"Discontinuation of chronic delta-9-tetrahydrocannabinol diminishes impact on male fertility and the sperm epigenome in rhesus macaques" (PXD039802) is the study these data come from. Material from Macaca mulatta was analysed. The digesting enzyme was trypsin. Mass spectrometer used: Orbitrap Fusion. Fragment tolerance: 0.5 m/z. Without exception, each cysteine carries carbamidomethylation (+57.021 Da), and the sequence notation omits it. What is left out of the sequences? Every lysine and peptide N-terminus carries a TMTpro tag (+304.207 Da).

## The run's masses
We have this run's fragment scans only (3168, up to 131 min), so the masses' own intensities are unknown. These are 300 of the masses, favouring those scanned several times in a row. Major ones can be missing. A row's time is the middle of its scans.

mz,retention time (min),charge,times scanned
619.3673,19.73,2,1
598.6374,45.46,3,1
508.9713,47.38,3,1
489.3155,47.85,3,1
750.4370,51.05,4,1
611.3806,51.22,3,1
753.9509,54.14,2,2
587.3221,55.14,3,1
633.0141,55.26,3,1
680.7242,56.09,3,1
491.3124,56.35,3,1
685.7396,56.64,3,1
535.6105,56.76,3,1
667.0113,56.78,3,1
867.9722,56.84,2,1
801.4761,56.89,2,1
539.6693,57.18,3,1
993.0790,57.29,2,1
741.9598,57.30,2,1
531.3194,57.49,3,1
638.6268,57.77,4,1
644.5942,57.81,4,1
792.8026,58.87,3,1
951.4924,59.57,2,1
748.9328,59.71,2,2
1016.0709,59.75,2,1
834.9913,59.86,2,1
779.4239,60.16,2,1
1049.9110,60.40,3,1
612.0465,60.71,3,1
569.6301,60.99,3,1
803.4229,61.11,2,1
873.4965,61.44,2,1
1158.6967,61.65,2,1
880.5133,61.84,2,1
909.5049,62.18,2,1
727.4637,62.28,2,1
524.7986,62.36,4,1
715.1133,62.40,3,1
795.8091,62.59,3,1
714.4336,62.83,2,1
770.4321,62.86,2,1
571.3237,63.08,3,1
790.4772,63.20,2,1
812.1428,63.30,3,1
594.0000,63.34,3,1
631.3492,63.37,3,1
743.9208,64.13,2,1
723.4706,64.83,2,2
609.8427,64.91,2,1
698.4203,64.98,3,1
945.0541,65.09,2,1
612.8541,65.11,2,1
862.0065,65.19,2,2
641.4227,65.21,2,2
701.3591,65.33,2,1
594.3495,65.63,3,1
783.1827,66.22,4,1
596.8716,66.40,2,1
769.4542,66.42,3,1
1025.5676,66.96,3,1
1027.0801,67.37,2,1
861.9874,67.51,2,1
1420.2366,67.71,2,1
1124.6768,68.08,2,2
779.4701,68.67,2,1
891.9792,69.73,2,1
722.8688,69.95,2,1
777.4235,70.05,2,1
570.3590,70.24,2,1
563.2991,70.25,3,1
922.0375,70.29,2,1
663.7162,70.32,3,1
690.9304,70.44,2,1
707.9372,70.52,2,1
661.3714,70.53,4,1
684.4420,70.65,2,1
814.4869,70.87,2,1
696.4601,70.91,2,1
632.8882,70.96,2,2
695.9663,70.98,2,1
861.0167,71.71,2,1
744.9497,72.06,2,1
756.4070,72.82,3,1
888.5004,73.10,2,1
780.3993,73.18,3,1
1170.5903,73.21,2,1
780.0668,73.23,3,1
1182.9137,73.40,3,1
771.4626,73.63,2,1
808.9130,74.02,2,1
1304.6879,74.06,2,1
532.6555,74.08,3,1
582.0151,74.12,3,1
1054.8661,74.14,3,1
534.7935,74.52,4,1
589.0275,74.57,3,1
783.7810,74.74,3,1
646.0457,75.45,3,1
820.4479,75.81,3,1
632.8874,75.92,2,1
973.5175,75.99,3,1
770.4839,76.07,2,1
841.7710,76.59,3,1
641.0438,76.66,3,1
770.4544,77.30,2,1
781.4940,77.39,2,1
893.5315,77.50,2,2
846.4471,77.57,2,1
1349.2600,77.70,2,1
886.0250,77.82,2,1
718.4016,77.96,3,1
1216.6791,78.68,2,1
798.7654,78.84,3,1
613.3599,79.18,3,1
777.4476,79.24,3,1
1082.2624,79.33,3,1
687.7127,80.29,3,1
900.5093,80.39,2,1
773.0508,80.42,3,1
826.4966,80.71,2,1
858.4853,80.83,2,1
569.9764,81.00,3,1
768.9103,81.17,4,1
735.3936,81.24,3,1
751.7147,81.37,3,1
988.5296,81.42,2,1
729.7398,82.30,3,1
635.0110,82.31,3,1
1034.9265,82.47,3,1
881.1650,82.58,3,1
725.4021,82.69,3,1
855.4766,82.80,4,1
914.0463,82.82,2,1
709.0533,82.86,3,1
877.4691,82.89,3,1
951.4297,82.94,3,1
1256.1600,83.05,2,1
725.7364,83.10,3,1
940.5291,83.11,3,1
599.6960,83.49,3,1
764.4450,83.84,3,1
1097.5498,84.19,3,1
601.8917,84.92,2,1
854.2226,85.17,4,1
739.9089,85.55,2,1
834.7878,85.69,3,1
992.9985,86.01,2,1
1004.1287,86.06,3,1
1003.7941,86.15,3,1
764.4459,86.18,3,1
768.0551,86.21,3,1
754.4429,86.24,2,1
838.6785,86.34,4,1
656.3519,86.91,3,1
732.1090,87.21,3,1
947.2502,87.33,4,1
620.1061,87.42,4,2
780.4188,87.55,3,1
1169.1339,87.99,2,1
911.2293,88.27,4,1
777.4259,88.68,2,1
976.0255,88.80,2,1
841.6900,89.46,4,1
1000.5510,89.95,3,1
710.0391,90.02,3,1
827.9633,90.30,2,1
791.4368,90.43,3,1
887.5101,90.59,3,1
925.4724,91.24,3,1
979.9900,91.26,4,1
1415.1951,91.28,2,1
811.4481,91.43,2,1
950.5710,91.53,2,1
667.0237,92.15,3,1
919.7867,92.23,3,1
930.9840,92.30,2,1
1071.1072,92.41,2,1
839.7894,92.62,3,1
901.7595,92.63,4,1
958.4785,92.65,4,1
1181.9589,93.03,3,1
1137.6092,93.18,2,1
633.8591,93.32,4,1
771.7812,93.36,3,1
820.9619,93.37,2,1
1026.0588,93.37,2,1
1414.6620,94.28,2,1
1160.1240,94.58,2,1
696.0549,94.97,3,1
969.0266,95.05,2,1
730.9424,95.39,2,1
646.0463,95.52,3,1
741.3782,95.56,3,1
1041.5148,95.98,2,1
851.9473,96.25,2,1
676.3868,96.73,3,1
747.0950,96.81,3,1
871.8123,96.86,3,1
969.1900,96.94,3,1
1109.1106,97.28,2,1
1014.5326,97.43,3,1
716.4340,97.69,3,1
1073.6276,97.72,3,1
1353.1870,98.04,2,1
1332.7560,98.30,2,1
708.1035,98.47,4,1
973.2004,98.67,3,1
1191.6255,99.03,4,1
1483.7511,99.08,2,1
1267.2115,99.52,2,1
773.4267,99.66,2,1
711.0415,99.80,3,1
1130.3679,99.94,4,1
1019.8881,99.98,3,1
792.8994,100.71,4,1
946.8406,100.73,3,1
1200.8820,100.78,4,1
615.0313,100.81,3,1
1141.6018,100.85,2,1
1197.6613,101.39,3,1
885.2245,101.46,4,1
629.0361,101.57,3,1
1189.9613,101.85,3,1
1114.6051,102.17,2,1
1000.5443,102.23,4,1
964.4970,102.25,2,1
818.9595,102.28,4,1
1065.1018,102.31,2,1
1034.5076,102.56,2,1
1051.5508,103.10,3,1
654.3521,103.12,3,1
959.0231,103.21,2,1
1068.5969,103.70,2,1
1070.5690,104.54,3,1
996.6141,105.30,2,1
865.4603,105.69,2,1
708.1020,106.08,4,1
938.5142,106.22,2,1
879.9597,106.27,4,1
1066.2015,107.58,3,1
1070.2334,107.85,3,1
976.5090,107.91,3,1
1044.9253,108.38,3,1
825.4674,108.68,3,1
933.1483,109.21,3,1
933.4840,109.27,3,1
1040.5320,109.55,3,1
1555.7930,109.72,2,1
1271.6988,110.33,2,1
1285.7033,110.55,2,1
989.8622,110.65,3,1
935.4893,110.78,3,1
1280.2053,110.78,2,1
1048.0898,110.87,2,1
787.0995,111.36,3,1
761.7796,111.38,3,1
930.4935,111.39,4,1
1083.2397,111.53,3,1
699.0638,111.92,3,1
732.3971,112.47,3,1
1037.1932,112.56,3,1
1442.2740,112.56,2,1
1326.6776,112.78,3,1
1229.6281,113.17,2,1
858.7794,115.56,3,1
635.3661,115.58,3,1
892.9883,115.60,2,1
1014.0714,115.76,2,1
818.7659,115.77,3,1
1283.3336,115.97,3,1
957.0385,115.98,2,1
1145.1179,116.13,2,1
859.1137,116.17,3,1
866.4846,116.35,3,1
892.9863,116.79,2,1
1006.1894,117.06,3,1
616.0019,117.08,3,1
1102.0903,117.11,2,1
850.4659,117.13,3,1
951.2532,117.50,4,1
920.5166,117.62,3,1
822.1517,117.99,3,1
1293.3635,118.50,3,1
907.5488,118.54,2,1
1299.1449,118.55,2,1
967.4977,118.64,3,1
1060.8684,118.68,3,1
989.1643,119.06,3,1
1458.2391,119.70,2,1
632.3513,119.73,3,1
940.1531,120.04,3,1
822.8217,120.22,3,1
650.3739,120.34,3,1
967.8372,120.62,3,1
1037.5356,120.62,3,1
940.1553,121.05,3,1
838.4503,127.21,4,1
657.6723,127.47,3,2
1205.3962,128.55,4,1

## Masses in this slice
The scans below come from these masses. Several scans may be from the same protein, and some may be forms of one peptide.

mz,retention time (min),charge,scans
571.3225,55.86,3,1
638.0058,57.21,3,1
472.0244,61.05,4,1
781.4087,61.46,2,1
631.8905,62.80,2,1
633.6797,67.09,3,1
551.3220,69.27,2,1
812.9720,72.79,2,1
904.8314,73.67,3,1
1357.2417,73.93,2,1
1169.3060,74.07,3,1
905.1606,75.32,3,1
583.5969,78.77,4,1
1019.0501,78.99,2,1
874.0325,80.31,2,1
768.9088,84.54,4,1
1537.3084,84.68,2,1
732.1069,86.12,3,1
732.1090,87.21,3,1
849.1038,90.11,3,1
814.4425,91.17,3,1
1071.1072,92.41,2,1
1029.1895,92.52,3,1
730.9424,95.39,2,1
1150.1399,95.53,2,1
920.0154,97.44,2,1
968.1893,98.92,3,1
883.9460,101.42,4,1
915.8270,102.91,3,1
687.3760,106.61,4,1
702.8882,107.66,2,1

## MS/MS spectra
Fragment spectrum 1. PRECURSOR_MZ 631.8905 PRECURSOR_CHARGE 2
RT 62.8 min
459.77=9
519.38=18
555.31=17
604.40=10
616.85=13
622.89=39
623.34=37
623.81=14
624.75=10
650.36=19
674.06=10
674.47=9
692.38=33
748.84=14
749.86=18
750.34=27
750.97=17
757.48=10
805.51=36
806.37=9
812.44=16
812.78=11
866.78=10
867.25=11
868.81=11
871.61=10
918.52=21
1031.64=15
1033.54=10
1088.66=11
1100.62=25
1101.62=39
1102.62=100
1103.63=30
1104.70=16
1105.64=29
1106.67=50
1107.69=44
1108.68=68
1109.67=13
Explained peaks: prec-H2O^2 = 622.89, b4-H2O = 674.47, b4 = 692.38, y7 = 757.48, b5 = 805.51, b5+i = 806.37, y8 = 871.61, b6 = 918.52, b7 = 1031.64, b8 = 1088.66
Sequence: SNSVILLGR
P(correct): 99%
Source protein: Prostate-specific antigen (KLK3, P33619)

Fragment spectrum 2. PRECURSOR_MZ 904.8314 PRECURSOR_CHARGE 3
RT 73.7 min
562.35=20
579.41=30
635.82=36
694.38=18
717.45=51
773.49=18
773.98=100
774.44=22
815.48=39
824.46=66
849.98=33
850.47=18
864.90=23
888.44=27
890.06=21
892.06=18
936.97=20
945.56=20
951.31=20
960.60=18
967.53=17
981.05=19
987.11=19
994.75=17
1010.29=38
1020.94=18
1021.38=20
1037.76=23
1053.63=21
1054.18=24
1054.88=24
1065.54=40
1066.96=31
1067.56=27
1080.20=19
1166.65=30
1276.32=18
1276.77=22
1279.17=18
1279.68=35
Explained peaks: y2-NH3 = 562.35, y2 = 579.41, b5^2 = 635.82, y3 = 694.38, b6^2 = 717.45, b7^2 = 773.98, b8-H2O^2 = 815.48, b8^2 = 824.46, y5-NH3 = 888.44, b11^2 = 1010.29, y6 = 1065.54, b12^2 = 1067.56, y7 = 1166.65, y8 = 1279.68
Sequence: KYEIQYLTCPNDQK
P(correct): 90%
Source protein: Beta-defensin (DEFB116, F7CK84)

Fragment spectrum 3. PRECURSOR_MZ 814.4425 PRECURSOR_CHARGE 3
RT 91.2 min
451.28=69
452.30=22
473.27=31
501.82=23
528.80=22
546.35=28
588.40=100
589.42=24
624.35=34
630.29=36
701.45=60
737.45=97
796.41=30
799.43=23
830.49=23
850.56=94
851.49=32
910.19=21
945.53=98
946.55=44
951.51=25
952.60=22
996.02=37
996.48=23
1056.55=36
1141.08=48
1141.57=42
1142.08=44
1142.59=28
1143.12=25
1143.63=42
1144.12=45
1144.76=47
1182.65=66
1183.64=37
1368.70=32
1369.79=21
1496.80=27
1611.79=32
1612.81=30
Explained peaks: y1 = 451.28, y1+i = 452.30, y5^2 = 473.27, y2 = 588.40, y2+i = 589.42, b3 = 624.35, y7^2 = 630.29, y3 = 701.45, b4 = 737.45, y10^2 = 796.41, y4 = 830.49, b5 = 850.56, b5+i = 851.49, y5 = 945.53, y5+i = 946.55, b6 = 951.51, b14^2 = 996.02, y6-NH3 = 1056.55, b8 = 1182.65, b8+i = 1183.64, b9 = 1368.70, b9+i = 1369.79, b10 = 1496.80, b11 = 1611.79, b11+i = 1612.81
Sequence: GYVLITCAWQN[Deamidated]EIHK
P(correct): 98%
Source protein: Inactive ribonuclease-like protein 9 (RNASE9, Q7YRH3)

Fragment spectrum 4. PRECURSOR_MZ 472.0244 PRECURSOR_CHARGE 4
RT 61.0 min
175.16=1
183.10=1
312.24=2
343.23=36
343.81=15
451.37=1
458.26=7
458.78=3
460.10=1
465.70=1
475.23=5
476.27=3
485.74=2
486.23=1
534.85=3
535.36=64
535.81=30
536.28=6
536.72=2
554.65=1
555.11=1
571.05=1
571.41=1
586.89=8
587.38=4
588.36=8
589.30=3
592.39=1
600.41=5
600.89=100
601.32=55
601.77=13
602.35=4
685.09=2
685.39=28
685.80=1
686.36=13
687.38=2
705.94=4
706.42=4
Explained peaks: y2 = 312.24, y5^2 = 343.23, y3 = 475.23, b7^2 = 535.36, y4 = 588.36, y4+i = 589.30, b8^2 = 600.89, y5 = 685.39, b10^2 = 705.94
Sequence: RVIIEPGMPLYHR
P(correct): 99%
Source protein: Inactive ribonuclease-like protein 9 (RNASE9, Q7YRH3)

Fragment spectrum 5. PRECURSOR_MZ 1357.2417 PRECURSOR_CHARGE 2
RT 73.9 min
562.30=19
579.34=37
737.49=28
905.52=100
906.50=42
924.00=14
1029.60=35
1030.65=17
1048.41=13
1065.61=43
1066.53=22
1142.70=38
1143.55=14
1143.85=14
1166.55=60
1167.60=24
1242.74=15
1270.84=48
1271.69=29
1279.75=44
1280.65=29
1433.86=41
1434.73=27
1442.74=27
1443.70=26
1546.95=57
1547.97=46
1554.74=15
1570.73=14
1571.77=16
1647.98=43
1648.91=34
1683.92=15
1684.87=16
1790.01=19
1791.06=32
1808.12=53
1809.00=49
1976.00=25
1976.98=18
Explained peaks: y2-NH3 = 562.30, y2 = 579.34, b1 = 737.49, y5 = 905.52, y5+i = 906.50, b3 = 1029.60, b3+i = 1030.65, y6 = 1065.61, y6+i = 1066.53, b4 = 1142.70, b4+i = 1143.55, y7 = 1166.55, y7+i = 1167.60, a5 = 1242.74, b5 = 1270.84, b5+i = 1271.69, y8 = 1279.75, y8+i = 1280.65, b6 = 1433.86, b6+i = 1434.73, y9 = 1442.74, y9+i = 1443.70, b7 = 1546.95, b7+i = 1547.97, y10 = 1570.73, y10+i = 1571.77, b8 = 1647.98, b8+i = 1648.91, y11 = 1683.92, y11+i = 1684.87, b9-H2O = 1790.01, b9 = 1808.12, b9+i = 1809.00, y13 = 1976.00, y13+i = 1976.98
Sequence: KYEIQYLTCPNDQK selected as M+1
P(correct): 85%
Alternatives: KYEIQYLTCPN[Deamidated]DQK - 10%
Source protein: Beta-defensin (DEFB116, F7CK84)

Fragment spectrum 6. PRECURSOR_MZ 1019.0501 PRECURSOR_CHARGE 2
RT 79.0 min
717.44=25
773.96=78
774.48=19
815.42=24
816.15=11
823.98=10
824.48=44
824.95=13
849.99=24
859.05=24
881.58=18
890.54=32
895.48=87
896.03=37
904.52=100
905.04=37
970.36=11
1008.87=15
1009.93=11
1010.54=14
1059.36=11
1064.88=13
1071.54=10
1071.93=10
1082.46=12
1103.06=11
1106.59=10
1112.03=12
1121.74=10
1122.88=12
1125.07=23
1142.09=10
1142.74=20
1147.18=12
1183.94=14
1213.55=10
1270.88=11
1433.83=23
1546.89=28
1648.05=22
Against scan 2, this peptide measures about 675.39 Da lighter. Recurring here: scan 2's b6^2, b7^2 and b8^2.
Explained peaks: b6^2 = 717.44, b7^2 = 773.96, b8^2 = 824.48, y7 = 895.48, b9^2 = 904.52, b4 = 1142.74, b5 = 1270.88, b6 = 1433.83, b7 = 1546.89, b8 = 1648.05
Sequence: KYEIQYLTCPN
P(correct): 99%
Source protein: Beta-defensin (DEFB116, F7CK84)

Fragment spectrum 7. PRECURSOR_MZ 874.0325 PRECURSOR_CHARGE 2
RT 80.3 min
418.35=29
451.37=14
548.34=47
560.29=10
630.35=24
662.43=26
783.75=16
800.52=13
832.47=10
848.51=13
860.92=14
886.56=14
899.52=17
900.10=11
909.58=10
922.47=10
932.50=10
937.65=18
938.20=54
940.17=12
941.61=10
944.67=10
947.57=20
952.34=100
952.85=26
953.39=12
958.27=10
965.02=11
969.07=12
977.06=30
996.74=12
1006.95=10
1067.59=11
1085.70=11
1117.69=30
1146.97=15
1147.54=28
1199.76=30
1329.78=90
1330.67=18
Explained peaks: b1 = 418.35, y1 = 451.37, y2 = 548.34, b3 = 630.35, y3 = 662.43, b5 = 800.52, y5 = 848.51, b6 = 899.52, y6 = 947.57, b8-H2O = 1067.59, b8 = 1085.70, y8 = 1117.69, b9 = 1199.76, y10 = 1329.78, y10+i = 1330.67
Sequence: IPDGIVSVNPK
P(correct): 99%
Source protein: Beta-catenin-interacting protein 1 (CLSTN1, F7HLC1)

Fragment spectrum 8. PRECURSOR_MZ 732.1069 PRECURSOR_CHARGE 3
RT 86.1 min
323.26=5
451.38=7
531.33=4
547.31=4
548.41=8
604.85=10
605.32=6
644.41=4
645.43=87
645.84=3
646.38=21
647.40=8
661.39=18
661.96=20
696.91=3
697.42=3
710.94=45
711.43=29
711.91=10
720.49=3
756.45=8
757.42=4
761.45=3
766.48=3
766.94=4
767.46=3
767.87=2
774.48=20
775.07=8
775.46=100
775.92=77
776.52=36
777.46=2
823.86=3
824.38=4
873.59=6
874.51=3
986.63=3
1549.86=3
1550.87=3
Explained peaks: y3^2 = 323.26, y1 = 451.38, b7^2 = 547.31, y2 = 548.41, b8^2 = 604.85, y3 = 645.43, b9^2 = 661.39, b10^2 = 710.94, y4-H2O = 756.45, b11-H2O^2 = 766.48, y4 = 774.48, y11-H2O^2 = 775.07, b11^2 = 775.46, y5 = 873.59, y5+i = 874.51, y6 = 986.63
Sequence: LIPHTINDLVEPPK
P(correct): 99%
Source protein: Inactive ribonuclease-like protein 9 (RNASE9, Q7YRH3)

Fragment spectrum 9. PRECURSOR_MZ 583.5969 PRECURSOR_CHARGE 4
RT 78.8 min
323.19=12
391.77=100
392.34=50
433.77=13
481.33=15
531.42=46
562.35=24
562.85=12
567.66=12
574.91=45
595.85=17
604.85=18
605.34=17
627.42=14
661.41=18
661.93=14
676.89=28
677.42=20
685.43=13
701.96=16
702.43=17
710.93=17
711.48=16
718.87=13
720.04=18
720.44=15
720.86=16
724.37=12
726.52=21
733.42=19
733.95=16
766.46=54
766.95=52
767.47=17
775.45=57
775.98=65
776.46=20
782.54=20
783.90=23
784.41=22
Against scan 8, this peptide measures about 137.06 Da heavier. Recurring here: scan 8's b8^2, b9^2, b10^2 and b11^2. Moved by the same mass, divided by the ion's charge: that scan's y2 to 685.43 (y3 here), y3 to 782.54 (y4 here), y3^2 to 391.77 (y4^2 here).
Explained peaks: y4^2 = 391.77, b5^2 = 433.77, b2 = 531.42, y7^2 = 562.35, b8^2 = 604.85, b9^2 = 661.41, y9^2 = 676.89, y3 = 685.43, b10^2 = 710.93, y10^2 = 733.42, b11-H2O^2 = 766.46, b11^2 = 775.45, y4 = 782.54, y11^2 = 783.90
Sequence: LIPHTINDLVEPPKH
P(correct): 99%
Source protein: Inactive ribonuclease-like protein 9 (RNASE9, Q7YRH3)

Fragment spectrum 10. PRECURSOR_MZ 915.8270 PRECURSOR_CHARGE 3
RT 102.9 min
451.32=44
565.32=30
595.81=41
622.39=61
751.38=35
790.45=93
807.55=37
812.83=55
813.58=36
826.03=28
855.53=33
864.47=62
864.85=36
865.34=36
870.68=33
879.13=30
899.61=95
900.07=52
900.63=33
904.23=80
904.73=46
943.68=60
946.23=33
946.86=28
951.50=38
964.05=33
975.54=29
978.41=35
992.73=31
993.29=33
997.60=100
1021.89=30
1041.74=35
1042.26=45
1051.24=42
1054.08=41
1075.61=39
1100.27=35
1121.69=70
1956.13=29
Explained peaks: y1 = 451.32, y2 = 565.32, b11-H2O^2 = 595.81, y3 = 622.39, b6 = 751.38, y5 = 790.45, b14^2 = 807.55, y12^2 = 812.83, b7 = 864.47, b8 = 951.50, b17^2 = 978.41, y18^2 = 1100.27, b10 = 1121.69, b17 = 1956.13
Sequence: GGGAGFISGLSYLELDNPAGNK
P(correct): 90%
Source protein: Complement component C7 (C7, A0A1D5Q0A8)

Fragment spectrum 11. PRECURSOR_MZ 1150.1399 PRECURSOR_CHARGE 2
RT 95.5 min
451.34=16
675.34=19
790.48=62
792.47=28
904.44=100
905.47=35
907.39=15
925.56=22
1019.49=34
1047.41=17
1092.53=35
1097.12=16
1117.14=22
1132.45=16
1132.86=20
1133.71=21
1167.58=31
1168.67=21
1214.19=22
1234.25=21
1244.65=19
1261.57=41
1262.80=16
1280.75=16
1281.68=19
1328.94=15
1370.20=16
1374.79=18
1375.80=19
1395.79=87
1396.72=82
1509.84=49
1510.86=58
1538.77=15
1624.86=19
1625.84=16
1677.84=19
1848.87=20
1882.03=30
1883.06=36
Relative to scan 10, the neutral mass is about 446.19 Da lighter. Shared peaks include scan 10's y1 and y5. Moved by the same mass: scan 10's b10 to 675.34 (b4 here), b17 to 1509.84 (b11 here).
Explained peaks: y1 = 451.34, b4 = 675.34, y5 = 790.48, y6 = 904.44, y6+i = 905.47, b6-H2O = 907.39, b6 = 925.56, y7 = 1019.49, y8 = 1132.86, b8 = 1167.58, b8+i = 1168.67, y9-NH3 = 1244.65, y9 = 1261.57, b9 = 1280.75, y10 = 1374.79, y10+i = 1375.80, b10 = 1395.79, b10+i = 1396.72, b11 = 1509.84, y12 = 1624.86, y12+i = 1625.84, b13 = 1677.84, b15 = 1848.87, y15 = 1882.03, y15+i = 1883.06
Sequence: ISGLSYLELDNPAGNK
P(correct): 99%
Source protein: Complement component C7 (C7, A0A1D5Q0A8)

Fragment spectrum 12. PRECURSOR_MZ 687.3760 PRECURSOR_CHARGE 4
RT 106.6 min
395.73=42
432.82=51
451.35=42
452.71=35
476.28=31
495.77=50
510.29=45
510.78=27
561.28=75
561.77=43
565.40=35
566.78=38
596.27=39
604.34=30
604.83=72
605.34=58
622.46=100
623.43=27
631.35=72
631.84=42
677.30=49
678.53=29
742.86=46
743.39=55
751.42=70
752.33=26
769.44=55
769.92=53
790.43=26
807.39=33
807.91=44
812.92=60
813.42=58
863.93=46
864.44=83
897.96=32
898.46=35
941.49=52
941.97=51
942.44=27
Explained peaks: y1 = 451.35, b3 = 476.28, y2 = 565.40, b5 = 604.34, b11^2 = 604.83, y3 = 622.46, y3+i = 623.43, b13^2 = 743.39, b6 = 751.42, b6+i = 752.33, y11^2 = 769.44, y5 = 790.43, b14^2 = 807.91, y12^2 = 812.92, b15^2 = 863.93, y14^2 = 898.46, y15^2 = 941.49
Sequence: GGGAGFISGLSYLELDNPAGNK selected as M+1
P(correct): 99%
Source protein: Complement component C7 (C7, A0A1D5Q0A8)

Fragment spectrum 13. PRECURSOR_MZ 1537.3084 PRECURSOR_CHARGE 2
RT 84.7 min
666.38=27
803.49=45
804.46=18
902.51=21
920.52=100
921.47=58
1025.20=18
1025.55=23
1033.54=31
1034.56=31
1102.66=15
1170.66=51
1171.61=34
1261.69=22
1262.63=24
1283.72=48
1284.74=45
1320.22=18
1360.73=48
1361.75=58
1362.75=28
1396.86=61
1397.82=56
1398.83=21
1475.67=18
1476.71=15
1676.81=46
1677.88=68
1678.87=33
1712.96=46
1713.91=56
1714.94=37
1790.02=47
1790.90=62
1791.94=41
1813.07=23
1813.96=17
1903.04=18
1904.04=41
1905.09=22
Explained peaks: y3 = 666.38, y4 = 803.49, y4+i = 804.46, b5-H2O or y5 = 902.51, b5 = 920.52, b5+i = 921.47, b6 = 1033.54, y7 = 1102.66, b7 = 1170.66, b7+i = 1171.61, y8 = 1262.63, b8 = 1283.72, b8+i = 1284.74, y9 = 1361.75, y9+i = 1362.75, b9 = 1396.86, b9+i = 1397.82, y12 = 1677.88, y12+i = 1678.87, b12 = 1712.96, b12+i = 1713.91, y13 = 1790.90, y13+i = 1791.94, y14 = 1904.04, y14+i = 1905.09
Sequence: LQCVDLHIISNDVCAQ[Deamidated]VHSQK
P(correct): 45%
Alternatives: LQCVDLHIISN[Deamidated]DVCAQVHSQK - 30%; LQCVDLHIISNDVCAQVHSQK selected as M+1 - 10%; LQ[Deamidated]CVDLHIISNDVCAQVHSQK - 5%
Source protein: Prostate-specific antigen (KLK3, P33619)

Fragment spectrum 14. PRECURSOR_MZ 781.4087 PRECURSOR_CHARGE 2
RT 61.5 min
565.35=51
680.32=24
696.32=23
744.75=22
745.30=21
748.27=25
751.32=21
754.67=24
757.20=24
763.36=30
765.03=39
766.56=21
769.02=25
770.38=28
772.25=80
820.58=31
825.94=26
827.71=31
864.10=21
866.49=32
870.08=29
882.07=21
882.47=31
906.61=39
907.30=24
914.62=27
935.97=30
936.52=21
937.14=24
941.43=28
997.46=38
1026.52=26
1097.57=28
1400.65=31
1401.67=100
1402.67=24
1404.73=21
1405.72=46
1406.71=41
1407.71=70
Explained peaks: y3 = 565.35, b4 = 680.32, y4 = 696.32, prec-H2O^2 = 772.25, b5 = 866.49, y5 = 882.47, b6 = 997.46, y7 = 1026.52, y8 = 1097.57
Sequence: CAGSWMGGK
P(correct): 99%
Source protein: Prostate-specific antigen (KLK3, P33619)

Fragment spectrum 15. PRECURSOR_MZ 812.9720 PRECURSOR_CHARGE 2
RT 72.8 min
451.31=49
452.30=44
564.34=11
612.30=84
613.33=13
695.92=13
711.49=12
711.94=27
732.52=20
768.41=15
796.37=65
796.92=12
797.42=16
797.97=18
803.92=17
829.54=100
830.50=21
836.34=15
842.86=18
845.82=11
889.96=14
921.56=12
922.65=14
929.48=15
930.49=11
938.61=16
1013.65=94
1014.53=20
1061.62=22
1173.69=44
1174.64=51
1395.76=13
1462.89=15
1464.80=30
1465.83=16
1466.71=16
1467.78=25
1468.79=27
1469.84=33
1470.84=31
Explained peaks: y1 = 451.31, y2 = 564.34, b2 = 612.30, b2+i = 613.33, y4 = 732.52, a4 = 768.41, b4 = 796.37, prec-H2O^2 = 803.92, y5 = 829.54, y5+i = 830.50, y7 = 1013.65, y7+i = 1014.53, b7 = 1061.62, y8 = 1173.69, b8 = 1174.64
Sequence: FCPSPPALK
P(correct): 99%
Source protein: Complement component C7 (C7, A0A1D5Q0A8)

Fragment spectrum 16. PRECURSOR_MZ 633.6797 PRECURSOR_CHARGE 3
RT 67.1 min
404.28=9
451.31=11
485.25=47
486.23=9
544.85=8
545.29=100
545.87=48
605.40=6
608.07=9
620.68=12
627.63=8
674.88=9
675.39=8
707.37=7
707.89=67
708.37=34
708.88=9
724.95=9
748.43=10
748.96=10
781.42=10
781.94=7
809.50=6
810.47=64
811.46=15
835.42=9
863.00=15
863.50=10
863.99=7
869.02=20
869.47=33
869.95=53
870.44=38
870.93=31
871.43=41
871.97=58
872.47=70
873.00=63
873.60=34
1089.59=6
Explained peaks: b1 = 404.28, y3 = 485.25, y3+i = 486.23, y6^2 = 545.29, prec-H2O^3 = 627.63, y9^2 = 674.88, b8^2 = 707.89, y10^2 = 748.43, b9^2 = 781.42, b5 = 810.47, b5+i = 811.46, b10^2 = 863.00, y6 = 1089.59
Sequence: VFSGDGKDFYR
P(correct): 99%
Source protein: Complement component C7 (C7, A0A1D5Q0A8)

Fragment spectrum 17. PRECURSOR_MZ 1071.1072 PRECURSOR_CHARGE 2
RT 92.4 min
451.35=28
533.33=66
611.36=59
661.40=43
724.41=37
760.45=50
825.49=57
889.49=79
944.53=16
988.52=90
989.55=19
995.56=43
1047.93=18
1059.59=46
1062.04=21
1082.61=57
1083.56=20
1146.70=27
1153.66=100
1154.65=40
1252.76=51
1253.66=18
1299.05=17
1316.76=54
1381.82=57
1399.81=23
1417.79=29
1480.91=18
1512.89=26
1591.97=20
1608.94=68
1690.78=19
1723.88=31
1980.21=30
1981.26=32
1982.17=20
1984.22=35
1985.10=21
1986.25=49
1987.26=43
Explained peaks: y1 = 451.35, b2 = 533.33, y2 = 611.36, b3 = 661.40, y3 = 724.41, b4 = 760.45, y4 = 825.49, b5 = 889.49, b6 = 988.52, b6+i = 989.55, y6 = 995.56, b7 = 1059.59, prec-H2O^2 = 1062.04, y7 = 1082.61, y7+i = 1083.56, b8 = 1146.70, y8 = 1153.66, y8+i = 1154.65, y9 = 1252.76, y9+i = 1253.66, b10 = 1316.76, y10 = 1381.82, b11-H2O = 1399.81, b11 = 1417.79, y11 = 1480.91, b12-H2O = 1512.89, y12 = 1608.94, b13 = 1690.78, y13 = 1723.88
Sequence: LDQVEVASGLTLCK
P(correct): 99%
Source protein: Cathepsin D (IFITM10, A0A5F7ZK31)

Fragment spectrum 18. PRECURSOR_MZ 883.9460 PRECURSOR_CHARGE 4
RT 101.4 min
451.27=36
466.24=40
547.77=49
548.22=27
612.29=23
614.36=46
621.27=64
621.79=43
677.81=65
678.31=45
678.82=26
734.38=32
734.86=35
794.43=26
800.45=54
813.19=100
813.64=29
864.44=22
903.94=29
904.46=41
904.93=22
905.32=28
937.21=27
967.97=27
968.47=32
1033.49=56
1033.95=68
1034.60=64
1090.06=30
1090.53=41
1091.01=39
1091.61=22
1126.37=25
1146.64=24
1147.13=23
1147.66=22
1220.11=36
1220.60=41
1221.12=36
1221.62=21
Explained peaks: b5^2 = 466.24, b6^2 = 547.77, y4 = 612.29, b7^2 = 621.27, b8^2 = 677.81, b9^2 = 734.38, b4 = 794.43, y11^2 = 903.94, y12^2 = 968.47, y13^2 = 1033.95, y14^2 = 1090.53, y15^2 = 1146.64, y16^2 = 1220.60
Sequence: CVTEHYFLLMQYDELEKICYNR
P(correct): 99%
Source protein: Inactive ribonuclease-like protein 9 (RNASE9, Q7YRH3)

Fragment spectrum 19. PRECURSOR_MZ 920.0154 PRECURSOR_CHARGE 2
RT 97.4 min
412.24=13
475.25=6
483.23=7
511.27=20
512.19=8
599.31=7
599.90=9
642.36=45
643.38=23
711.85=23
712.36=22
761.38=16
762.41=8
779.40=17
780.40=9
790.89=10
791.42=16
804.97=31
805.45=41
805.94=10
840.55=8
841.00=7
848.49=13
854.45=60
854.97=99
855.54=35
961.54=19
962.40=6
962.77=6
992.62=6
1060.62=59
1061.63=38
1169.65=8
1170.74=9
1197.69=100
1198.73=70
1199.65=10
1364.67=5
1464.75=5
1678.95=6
Explained peaks: b2 = 475.25, b9^2 = 599.31, y5 = 642.36, y5+i = 643.38, b11^2 = 711.85, y6-H2O = 761.38, y6 = 779.40, y6+i = 780.40, b12^2 = 804.97, b6 = 848.49, b13^2 = 854.97, b7 = 961.54, b7+i = 962.40, b8 = 1060.62, b8+i = 1061.63, a9 = 1169.65, b9 = 1197.69, b9+i = 1198.73, y12 = 1364.67
Sequence: AVCGGVLVHPQWVL
P(correct): 99%
Source protein: Prostate-specific antigen (KLK3, P33619)

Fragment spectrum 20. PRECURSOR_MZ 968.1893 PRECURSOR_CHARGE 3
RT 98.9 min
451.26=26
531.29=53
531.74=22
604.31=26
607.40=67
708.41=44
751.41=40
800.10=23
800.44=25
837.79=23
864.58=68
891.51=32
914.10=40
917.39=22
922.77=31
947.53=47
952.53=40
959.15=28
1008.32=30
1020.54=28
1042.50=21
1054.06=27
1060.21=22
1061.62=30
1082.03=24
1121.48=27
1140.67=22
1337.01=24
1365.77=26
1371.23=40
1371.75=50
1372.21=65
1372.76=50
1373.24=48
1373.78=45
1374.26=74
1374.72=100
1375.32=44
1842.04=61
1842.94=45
Explained peaks: y7^2 = 531.29, b5 = 604.31, y2 = 607.40, b6 = 751.41, b7 = 864.58, y13^2 = 891.51, y6 = 947.53, b9 = 1008.32, y16^2 = 1020.54, y7 = 1061.62, b20-H2O^2 = 1082.03, b10 = 1121.48, b12 = 1371.75, b16 = 1842.04, b16+i = 1842.94
Sequence: GGGAGFISGLSYLELDNPAGN[Deamidated]KR
P(correct): 40%
Source protein: Complement component C7 (C7, A0A1D5Q0A8), if the peptide is right

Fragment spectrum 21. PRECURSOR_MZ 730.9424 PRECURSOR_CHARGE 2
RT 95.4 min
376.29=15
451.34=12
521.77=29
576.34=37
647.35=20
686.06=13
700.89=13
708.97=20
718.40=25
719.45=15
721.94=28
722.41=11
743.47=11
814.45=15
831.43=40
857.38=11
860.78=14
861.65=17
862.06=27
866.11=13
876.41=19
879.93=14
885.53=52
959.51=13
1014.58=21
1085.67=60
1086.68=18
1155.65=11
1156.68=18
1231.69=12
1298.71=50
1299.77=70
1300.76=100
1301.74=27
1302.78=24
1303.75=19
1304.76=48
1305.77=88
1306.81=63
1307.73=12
Explained peaks: b1 = 376.29, b3 = 576.34, b4 = 647.35, b5 = 718.40, b5+i = 719.45, prec-H2O^2 = 721.94, y6 = 743.47, y7 = 814.45, b6 = 831.43, y8 = 885.53, b7 = 959.51, y9 = 1014.58, y10 = 1085.67, y10+i = 1086.68, b9-H2O = 1155.65, b9-NH3 = 1156.68
Sequence: AAEAALQTLLR
P(correct): 99%
Source protein: Maestro heat like repeat family member 2B (MROH2B, F6SLI3)

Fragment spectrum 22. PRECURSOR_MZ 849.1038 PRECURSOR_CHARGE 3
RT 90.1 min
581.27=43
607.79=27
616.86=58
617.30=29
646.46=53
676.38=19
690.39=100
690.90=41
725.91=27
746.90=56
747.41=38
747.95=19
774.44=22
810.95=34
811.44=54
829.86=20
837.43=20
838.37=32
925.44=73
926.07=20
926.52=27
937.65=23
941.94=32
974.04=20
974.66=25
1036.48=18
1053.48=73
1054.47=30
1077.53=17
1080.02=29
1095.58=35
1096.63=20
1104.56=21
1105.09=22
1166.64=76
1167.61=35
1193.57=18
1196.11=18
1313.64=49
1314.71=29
Explained peaks: y5 = 581.27, b8^2 = 616.86, b3 = 646.46, y6-H2O = 676.38, b9^2 = 690.39, y13^2 = 725.91, b10^2 = 746.90, b4 = 774.44, b11^2 = 811.44, y8 = 838.37, y9 = 925.44, b5 = 937.65, b15-H2O^2 = 974.04, y10-NH3 = 1036.48, y10 = 1053.48, y10+i = 1054.47, b7-H2O = 1077.53, b7 = 1095.58, b7+i = 1096.63, b18^2 = 1104.56, y11 = 1166.64, y11+i = 1167.61, y12 = 1313.64, y12+i = 1314.71
Sequence: LIDQYGTHFLQSGSLGGEYR
P(correct): 99%
Source protein: Complement component C7 (C7, A0A1D5Q0A8)

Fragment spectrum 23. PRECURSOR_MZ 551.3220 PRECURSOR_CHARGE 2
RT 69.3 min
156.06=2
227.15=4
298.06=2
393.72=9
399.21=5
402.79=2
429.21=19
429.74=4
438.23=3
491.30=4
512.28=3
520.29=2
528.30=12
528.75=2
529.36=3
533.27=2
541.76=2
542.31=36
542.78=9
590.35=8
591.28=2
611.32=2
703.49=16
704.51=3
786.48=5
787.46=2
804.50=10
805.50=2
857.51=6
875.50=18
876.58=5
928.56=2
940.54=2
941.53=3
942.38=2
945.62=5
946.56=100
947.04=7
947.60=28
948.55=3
Explained peaks: y1 = 156.06, y2 = 227.15, y3 = 298.06, y4 = 399.21, b1 = 491.30, y5 = 512.28, prec-H2O^2 = 542.31, b2 = 590.35, b2+i = 591.28, y6 = 611.32, b3 = 703.49, b3+i = 704.51, b4-H2O = 786.48, b4 = 804.50, b4+i = 805.50, b5-H2O = 857.51, b5 = 875.50, b5+i = 876.58, b6-H2O = 928.56, b6 = 946.56
Sequence: WVLTAAH
P(correct): 90%
Alternatives: WVITAAH - 10%
Source protein: Prostate-specific antigen (KLK3, P33619) (or a close relative)

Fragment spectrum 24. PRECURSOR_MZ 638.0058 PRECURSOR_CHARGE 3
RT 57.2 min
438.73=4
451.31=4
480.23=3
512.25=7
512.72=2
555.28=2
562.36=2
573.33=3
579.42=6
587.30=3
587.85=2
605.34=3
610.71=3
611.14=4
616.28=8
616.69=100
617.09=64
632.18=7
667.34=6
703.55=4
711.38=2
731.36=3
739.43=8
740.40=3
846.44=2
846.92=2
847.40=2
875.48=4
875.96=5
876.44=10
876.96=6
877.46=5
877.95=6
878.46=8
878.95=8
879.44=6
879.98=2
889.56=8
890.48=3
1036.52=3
Explained peaks: y4^2 = 438.73, y1 = 451.31, y5^2 = 512.25, y2-NH3 = 562.36, y2 = 579.42, b7^2 = 587.30, y7^2 = 605.34, b8^2 = 667.34, b3 = 703.55, y9^2 = 711.38, b9^2 = 731.36, y3 = 739.43, y3+i = 740.40, y4 = 876.44, b5 = 889.56, b5+i = 890.48, b6 = 1036.52
Sequence: WLVGEM[Oxidation]HCQK
P(correct): 99%
Source protein: Complement component C7 (C7, A0A1D5Q0A8)

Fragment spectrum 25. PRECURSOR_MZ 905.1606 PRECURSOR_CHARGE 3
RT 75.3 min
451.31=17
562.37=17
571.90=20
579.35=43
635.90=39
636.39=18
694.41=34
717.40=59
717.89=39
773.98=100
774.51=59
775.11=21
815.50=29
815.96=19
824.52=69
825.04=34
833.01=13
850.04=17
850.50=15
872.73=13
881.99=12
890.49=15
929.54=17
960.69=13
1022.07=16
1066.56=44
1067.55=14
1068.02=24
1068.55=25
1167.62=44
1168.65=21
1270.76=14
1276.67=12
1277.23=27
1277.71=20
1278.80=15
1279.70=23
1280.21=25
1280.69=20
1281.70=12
Compared with scan 2, this peptide measures about 0.99 Da heavier. The peaks in common include that scan's b5^2, b6^2, b7^2, b8^2, y2 and y3.
Explained peaks: y1 = 451.31, y2-NH3 = 562.37, b4^2 = 571.90, y2 = 579.35, b5^2 = 635.90, y3 = 694.41, b6^2 = 717.40, b7^2 = 773.98, b8-H2O^2 = 815.50, b8^2 = 824.52, y6 = 1066.56, y6+i = 1067.55, b12^2 = 1068.55, y7 = 1167.62, y7+i = 1168.65, b5 = 1270.76
Sequence: KYEIQYLTCPN[Deamidated]DQK
P(correct): 98%
Source protein: Beta-defensin (DEFB116, F7CK84)

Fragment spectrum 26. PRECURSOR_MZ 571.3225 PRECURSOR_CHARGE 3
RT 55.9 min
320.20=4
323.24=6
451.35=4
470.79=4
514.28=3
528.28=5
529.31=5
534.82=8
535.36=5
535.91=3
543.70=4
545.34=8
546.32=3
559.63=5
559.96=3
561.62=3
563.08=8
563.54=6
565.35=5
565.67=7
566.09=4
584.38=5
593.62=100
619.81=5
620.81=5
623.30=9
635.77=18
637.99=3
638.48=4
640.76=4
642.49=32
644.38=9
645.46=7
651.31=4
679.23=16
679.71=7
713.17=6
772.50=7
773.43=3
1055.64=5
Explained peaks: b2 = 529.31, b6^2 = 534.82, y5 = 545.34, y5+i = 546.32, b7^2 = 584.38, y11^2 = 635.77, y6 = 644.38, y7 = 772.50, y7+i = 773.43, y9 = 1055.64
Sequence: HSQPWQVLVASR
P(correct): 99%
Source protein: Prostate-specific antigen (KLK3, P33619)

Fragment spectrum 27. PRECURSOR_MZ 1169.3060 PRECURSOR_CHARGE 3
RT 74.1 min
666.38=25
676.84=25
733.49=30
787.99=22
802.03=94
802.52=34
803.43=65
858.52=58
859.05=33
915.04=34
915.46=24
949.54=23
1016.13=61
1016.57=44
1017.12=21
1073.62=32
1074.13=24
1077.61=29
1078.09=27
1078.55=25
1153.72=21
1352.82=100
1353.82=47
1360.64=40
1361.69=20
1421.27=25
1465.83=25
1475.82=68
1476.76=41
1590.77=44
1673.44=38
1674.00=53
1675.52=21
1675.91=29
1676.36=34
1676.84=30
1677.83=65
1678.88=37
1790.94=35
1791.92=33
Explained peaks: y3 = 666.38, b6^2 = 676.84, b7^2 = 733.49, b8^2 = 802.03, y4 = 803.43, b9^2 = 858.52, b10^2 = 915.04, b11-H2O^2 = 949.54, b12^2 = 1016.13, b13^2 = 1073.62, y16^2 = 1077.61, b6 = 1352.82, b6+i = 1353.82, y9 = 1360.64, y9+i = 1361.69, b7 = 1465.83, y10 = 1475.82, y10+i = 1476.76, y11 = 1590.77, y12 = 1677.83, y12+i = 1678.88, y13 = 1790.94, y13+i = 1791.92
Sequence: KLQCVDLHIISN[Deamidated]DVCAQVHSQK
P(correct): 90%
Source protein: Prostate-specific antigen (KLK3, P33619)

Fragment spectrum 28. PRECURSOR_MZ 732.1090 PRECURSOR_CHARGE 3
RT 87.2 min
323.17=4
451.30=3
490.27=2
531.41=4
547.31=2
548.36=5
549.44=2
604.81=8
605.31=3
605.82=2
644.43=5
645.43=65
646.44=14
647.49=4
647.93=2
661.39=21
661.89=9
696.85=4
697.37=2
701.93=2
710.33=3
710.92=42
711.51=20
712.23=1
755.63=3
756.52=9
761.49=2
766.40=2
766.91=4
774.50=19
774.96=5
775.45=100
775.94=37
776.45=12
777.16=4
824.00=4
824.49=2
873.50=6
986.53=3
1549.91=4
Same precursor as scan 8. The peaks in common include scan 8's b11^2, y1, y2, y3, y3^2, y4, y5 and y6.
Explained peaks: y3^2 = 323.17, y1 = 451.30, b2 = 531.41, b7^2 = 547.31, y2 = 548.36, y2+i = 549.44, b8^2 = 604.81, y3 = 645.43, y3+i = 646.44, b9^2 = 661.39, b10-H2O^2 = 701.93, b10^2 = 710.92, y4-H2O = 756.52, b11-H2O^2 = 766.40, y4 = 774.50, y11-H2O^2 = 774.96, b11^2 = 775.45, y5 = 873.50, y6 = 986.53, b11 = 1549.91
Sequence: LIPHTINDLVEPPK
P(correct): 99%
Source protein: Inactive ribonuclease-like protein 9 (RNASE9, Q7YRH3)

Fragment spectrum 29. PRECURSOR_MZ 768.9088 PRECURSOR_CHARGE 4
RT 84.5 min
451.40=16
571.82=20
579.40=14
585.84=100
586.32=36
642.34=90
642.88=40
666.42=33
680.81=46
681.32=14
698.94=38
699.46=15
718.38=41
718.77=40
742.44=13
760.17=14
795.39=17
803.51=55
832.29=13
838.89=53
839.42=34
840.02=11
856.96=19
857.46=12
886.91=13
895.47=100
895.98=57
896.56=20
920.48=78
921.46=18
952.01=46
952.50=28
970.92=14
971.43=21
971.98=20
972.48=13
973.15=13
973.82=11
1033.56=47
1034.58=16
Relative to scan 27, this peptide measures about 433.29 Da lighter. Shared peaks include that scan's y3 and y4. Moved by the same mass, divided by the ion's charge: that scan's b8^2 to 585.84 (b7^2 here), b9^2 to 642.34 (b8^2 here), b13^2 to 856.96 (b12^2 here).
Explained peaks: y1 = 451.40, y2 = 579.40, b7^2 = 585.84, b8^2 = 642.34, y3 = 666.42, y15^3 or y9^2 = 680.81, b9^2 = 698.94, y16^3 = 718.77, b10^2 = 742.44, y11^2 = 795.39, y4 = 803.51, b19^3 = 832.29, y12^2 = 838.89, b12^2 = 856.96, y13^2 = 895.47, b5 = 920.48, b5+i = 921.46, y14^2 = 952.01, b6 = 1033.56, b6+i = 1034.58
Sequence: LQCVDLHIISNDVCAQVHSQK
P(correct): 99%
Source protein: Prostate-specific antigen (KLK3, P33619)

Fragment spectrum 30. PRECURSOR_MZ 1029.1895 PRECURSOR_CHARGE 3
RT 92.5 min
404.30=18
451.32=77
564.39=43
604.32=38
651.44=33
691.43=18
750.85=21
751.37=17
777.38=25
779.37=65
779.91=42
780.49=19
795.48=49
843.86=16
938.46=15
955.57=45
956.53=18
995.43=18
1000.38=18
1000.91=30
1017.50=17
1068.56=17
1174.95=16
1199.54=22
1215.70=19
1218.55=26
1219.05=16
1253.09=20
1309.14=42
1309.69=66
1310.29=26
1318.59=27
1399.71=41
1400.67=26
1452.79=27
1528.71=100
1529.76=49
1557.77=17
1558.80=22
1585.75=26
Explained peaks: b1 = 404.30, y1 = 451.32, y2 = 564.39, b3 = 604.32, y3 = 651.44, b4 = 691.43, y11^2 = 750.85, y5-H2O = 777.38, y12^2 = 779.37, y5 = 795.48, y13^2 = 843.86, b6 = 938.46, y6 = 955.57, y6+i = 956.53, b7 = 995.43, b17-H2O^2 = 1000.38, y16^2 = 1017.50, y7 = 1068.56, b20^2 = 1174.95, b9 = 1199.54, y8 = 1215.70, b21^2 = 1218.55, b23-H2O^2 = 1309.14, b23^2 = 1318.59, b11 = 1399.71, b11+i = 1400.67, b12 = 1528.71, b12+i = 1529.76, y12 = 1557.77, b13 = 1585.75
Sequence: VTVSCSGGM[Oxidation]SLEGPSTFLCGSSLK
P(correct): 99%
Source protein: Complement component C7 (C7, A0A1D5Q0A8)

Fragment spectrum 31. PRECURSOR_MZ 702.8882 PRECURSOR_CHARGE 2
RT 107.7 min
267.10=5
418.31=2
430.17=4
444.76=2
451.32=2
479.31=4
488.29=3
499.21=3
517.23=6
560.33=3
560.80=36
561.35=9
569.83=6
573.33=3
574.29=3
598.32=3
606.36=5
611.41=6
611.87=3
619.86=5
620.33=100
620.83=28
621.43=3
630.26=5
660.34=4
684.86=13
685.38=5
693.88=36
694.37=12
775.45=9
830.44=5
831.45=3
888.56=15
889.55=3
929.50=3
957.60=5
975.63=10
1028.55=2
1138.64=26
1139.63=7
Explained peaks: y2 = 267.10, b1 = 418.31, y3 = 430.17, y4-H2O = 499.21, y4 = 517.23, y5 = 630.26, prec-H2O^2 = 693.88, b5 = 775.45, b6 = 888.56, b6+i = 889.55, b7-H2O = 957.60, b7 = 975.63, b8 = 1138.64, b8+i = 1139.63
Sequence: LSGNVLSYTF
P(correct): 99%
Source protein: Complement component C7 (C7, A0A1D5Q0A8)

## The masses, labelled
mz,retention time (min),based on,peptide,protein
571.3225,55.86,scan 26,HSQPWQVLVASR,KLK3
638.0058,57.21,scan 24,WLVGEM[Oxidation]HCQK,Complement component C7 (A0A1D5Q0A8)
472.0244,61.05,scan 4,RVIIEPGMPLYHR,RNASE9
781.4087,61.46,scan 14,CAGSWMGGK,KLK3
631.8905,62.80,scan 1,SNSVILLGR,KLK3
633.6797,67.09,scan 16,VFSGDGKDFYR,Complement component C7 (A0A1D5Q0A8)
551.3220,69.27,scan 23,WVLTAAH,KLK3 (or a close relative)
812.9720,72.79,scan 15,FCPSPPALK,Complement component C7 (A0A1D5Q0A8)
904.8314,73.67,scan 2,KYEIQYLTCPNDQK,DEFB116
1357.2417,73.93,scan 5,KYEIQYLTCPNDQK selected as M+1,DEFB116
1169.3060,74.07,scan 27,KLQCVDLHIISN[Deamidated]DVCAQVHSQK,KLK3
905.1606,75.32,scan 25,KYEIQYLTCPN[Deamidated]DQK,DEFB116
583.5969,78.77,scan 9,LIPHTINDLVEPPKH,RNASE9
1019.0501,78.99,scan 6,KYEIQYLTCPN,DEFB116
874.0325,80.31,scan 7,IPDGIVSVNPK,CLSTN1
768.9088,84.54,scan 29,LQCVDLHIISNDVCAQVHSQK,KLK3
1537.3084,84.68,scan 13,LQCVDLHIISNDVCAQ[Deamidated]VHSQK (modification uncertain),KLK3
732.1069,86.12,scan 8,LIPHTINDLVEPPK,RNASE9
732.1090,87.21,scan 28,LIPHTINDLVEPPK,RNASE9
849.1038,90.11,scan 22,LIDQYGTHFLQSGSLGGEYR,Complement component C7 (A0A1D5Q0A8)
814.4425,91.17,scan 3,GYVLITCAWQN[Deamidated]EIHK,RNASE9
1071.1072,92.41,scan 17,LDQVEVASGLTLCK,IFITM10
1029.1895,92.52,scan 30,VTVSCSGGM[Oxidation]SLEGPSTFLCGSSLK,Complement component C7 (A0A1D5Q0A8)
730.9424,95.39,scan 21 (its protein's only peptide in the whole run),AAEAALQTLLR,MROH2B (rests on one peptide)
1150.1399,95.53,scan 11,ISGLSYLELDNPAGNK,Complement component C7 (A0A1D5Q0A8)
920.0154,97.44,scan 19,AVCGGVLVHPQWVL,KLK3
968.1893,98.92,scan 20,GGGAGFISGLSYLELDNPAGN[Deamidated]KR (only a guess),"Complement component C7 (A0A1D5Q0A8), if the peptide is right"
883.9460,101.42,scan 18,CVTEHYFLLMQYDELEKICYNR,RNASE9
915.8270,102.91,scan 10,GGGAGFISGLSYLELDNPAGNK,Complement component C7 (A0A1D5Q0A8)
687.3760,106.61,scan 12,GGGAGFISGLSYLELDNPAGNK selected as M+1,Complement component C7 (A0A1D5Q0A8)
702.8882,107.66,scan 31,LSGNVLSYTF,Complement component C7 (A0A1D5Q0A8)

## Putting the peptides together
- Scans 1, 13, 14, 19, 23, 26, 27 and 29: 7 peptides of Prostate-specific antigen (KLK3, P33619). These scans cover residues 34-45, 48-65, 69-77, 170-191 and 198-206 of its 261 residues. 1 of the peptides could also come from a close relative.
- Scans 2, 5, 6 and 25: 2 peptides of Beta-defensin (DEFB116, F7CK84). These scans cover residues 53-66 of its 102 residues.
- Scans 3, 4, 8, 9, 18 and 28: 5 peptides of Inactive ribonuclease-like protein 9 (RNASE9, Q7YRH3). These scans cover residues 67-79, 97-118 and 161-190 of its 204 residues.
- Scans 10, 11, 12, 15, 16, 22, 24, 30 and 31: 8 peptides of Complement component C7 (C7, A0A1D5Q0A8). These scans cover residues 180-200, 307-326, 391-412, 582-590, 631-640 and 667-690 of its 855 residues. Scan 20 may belong here too.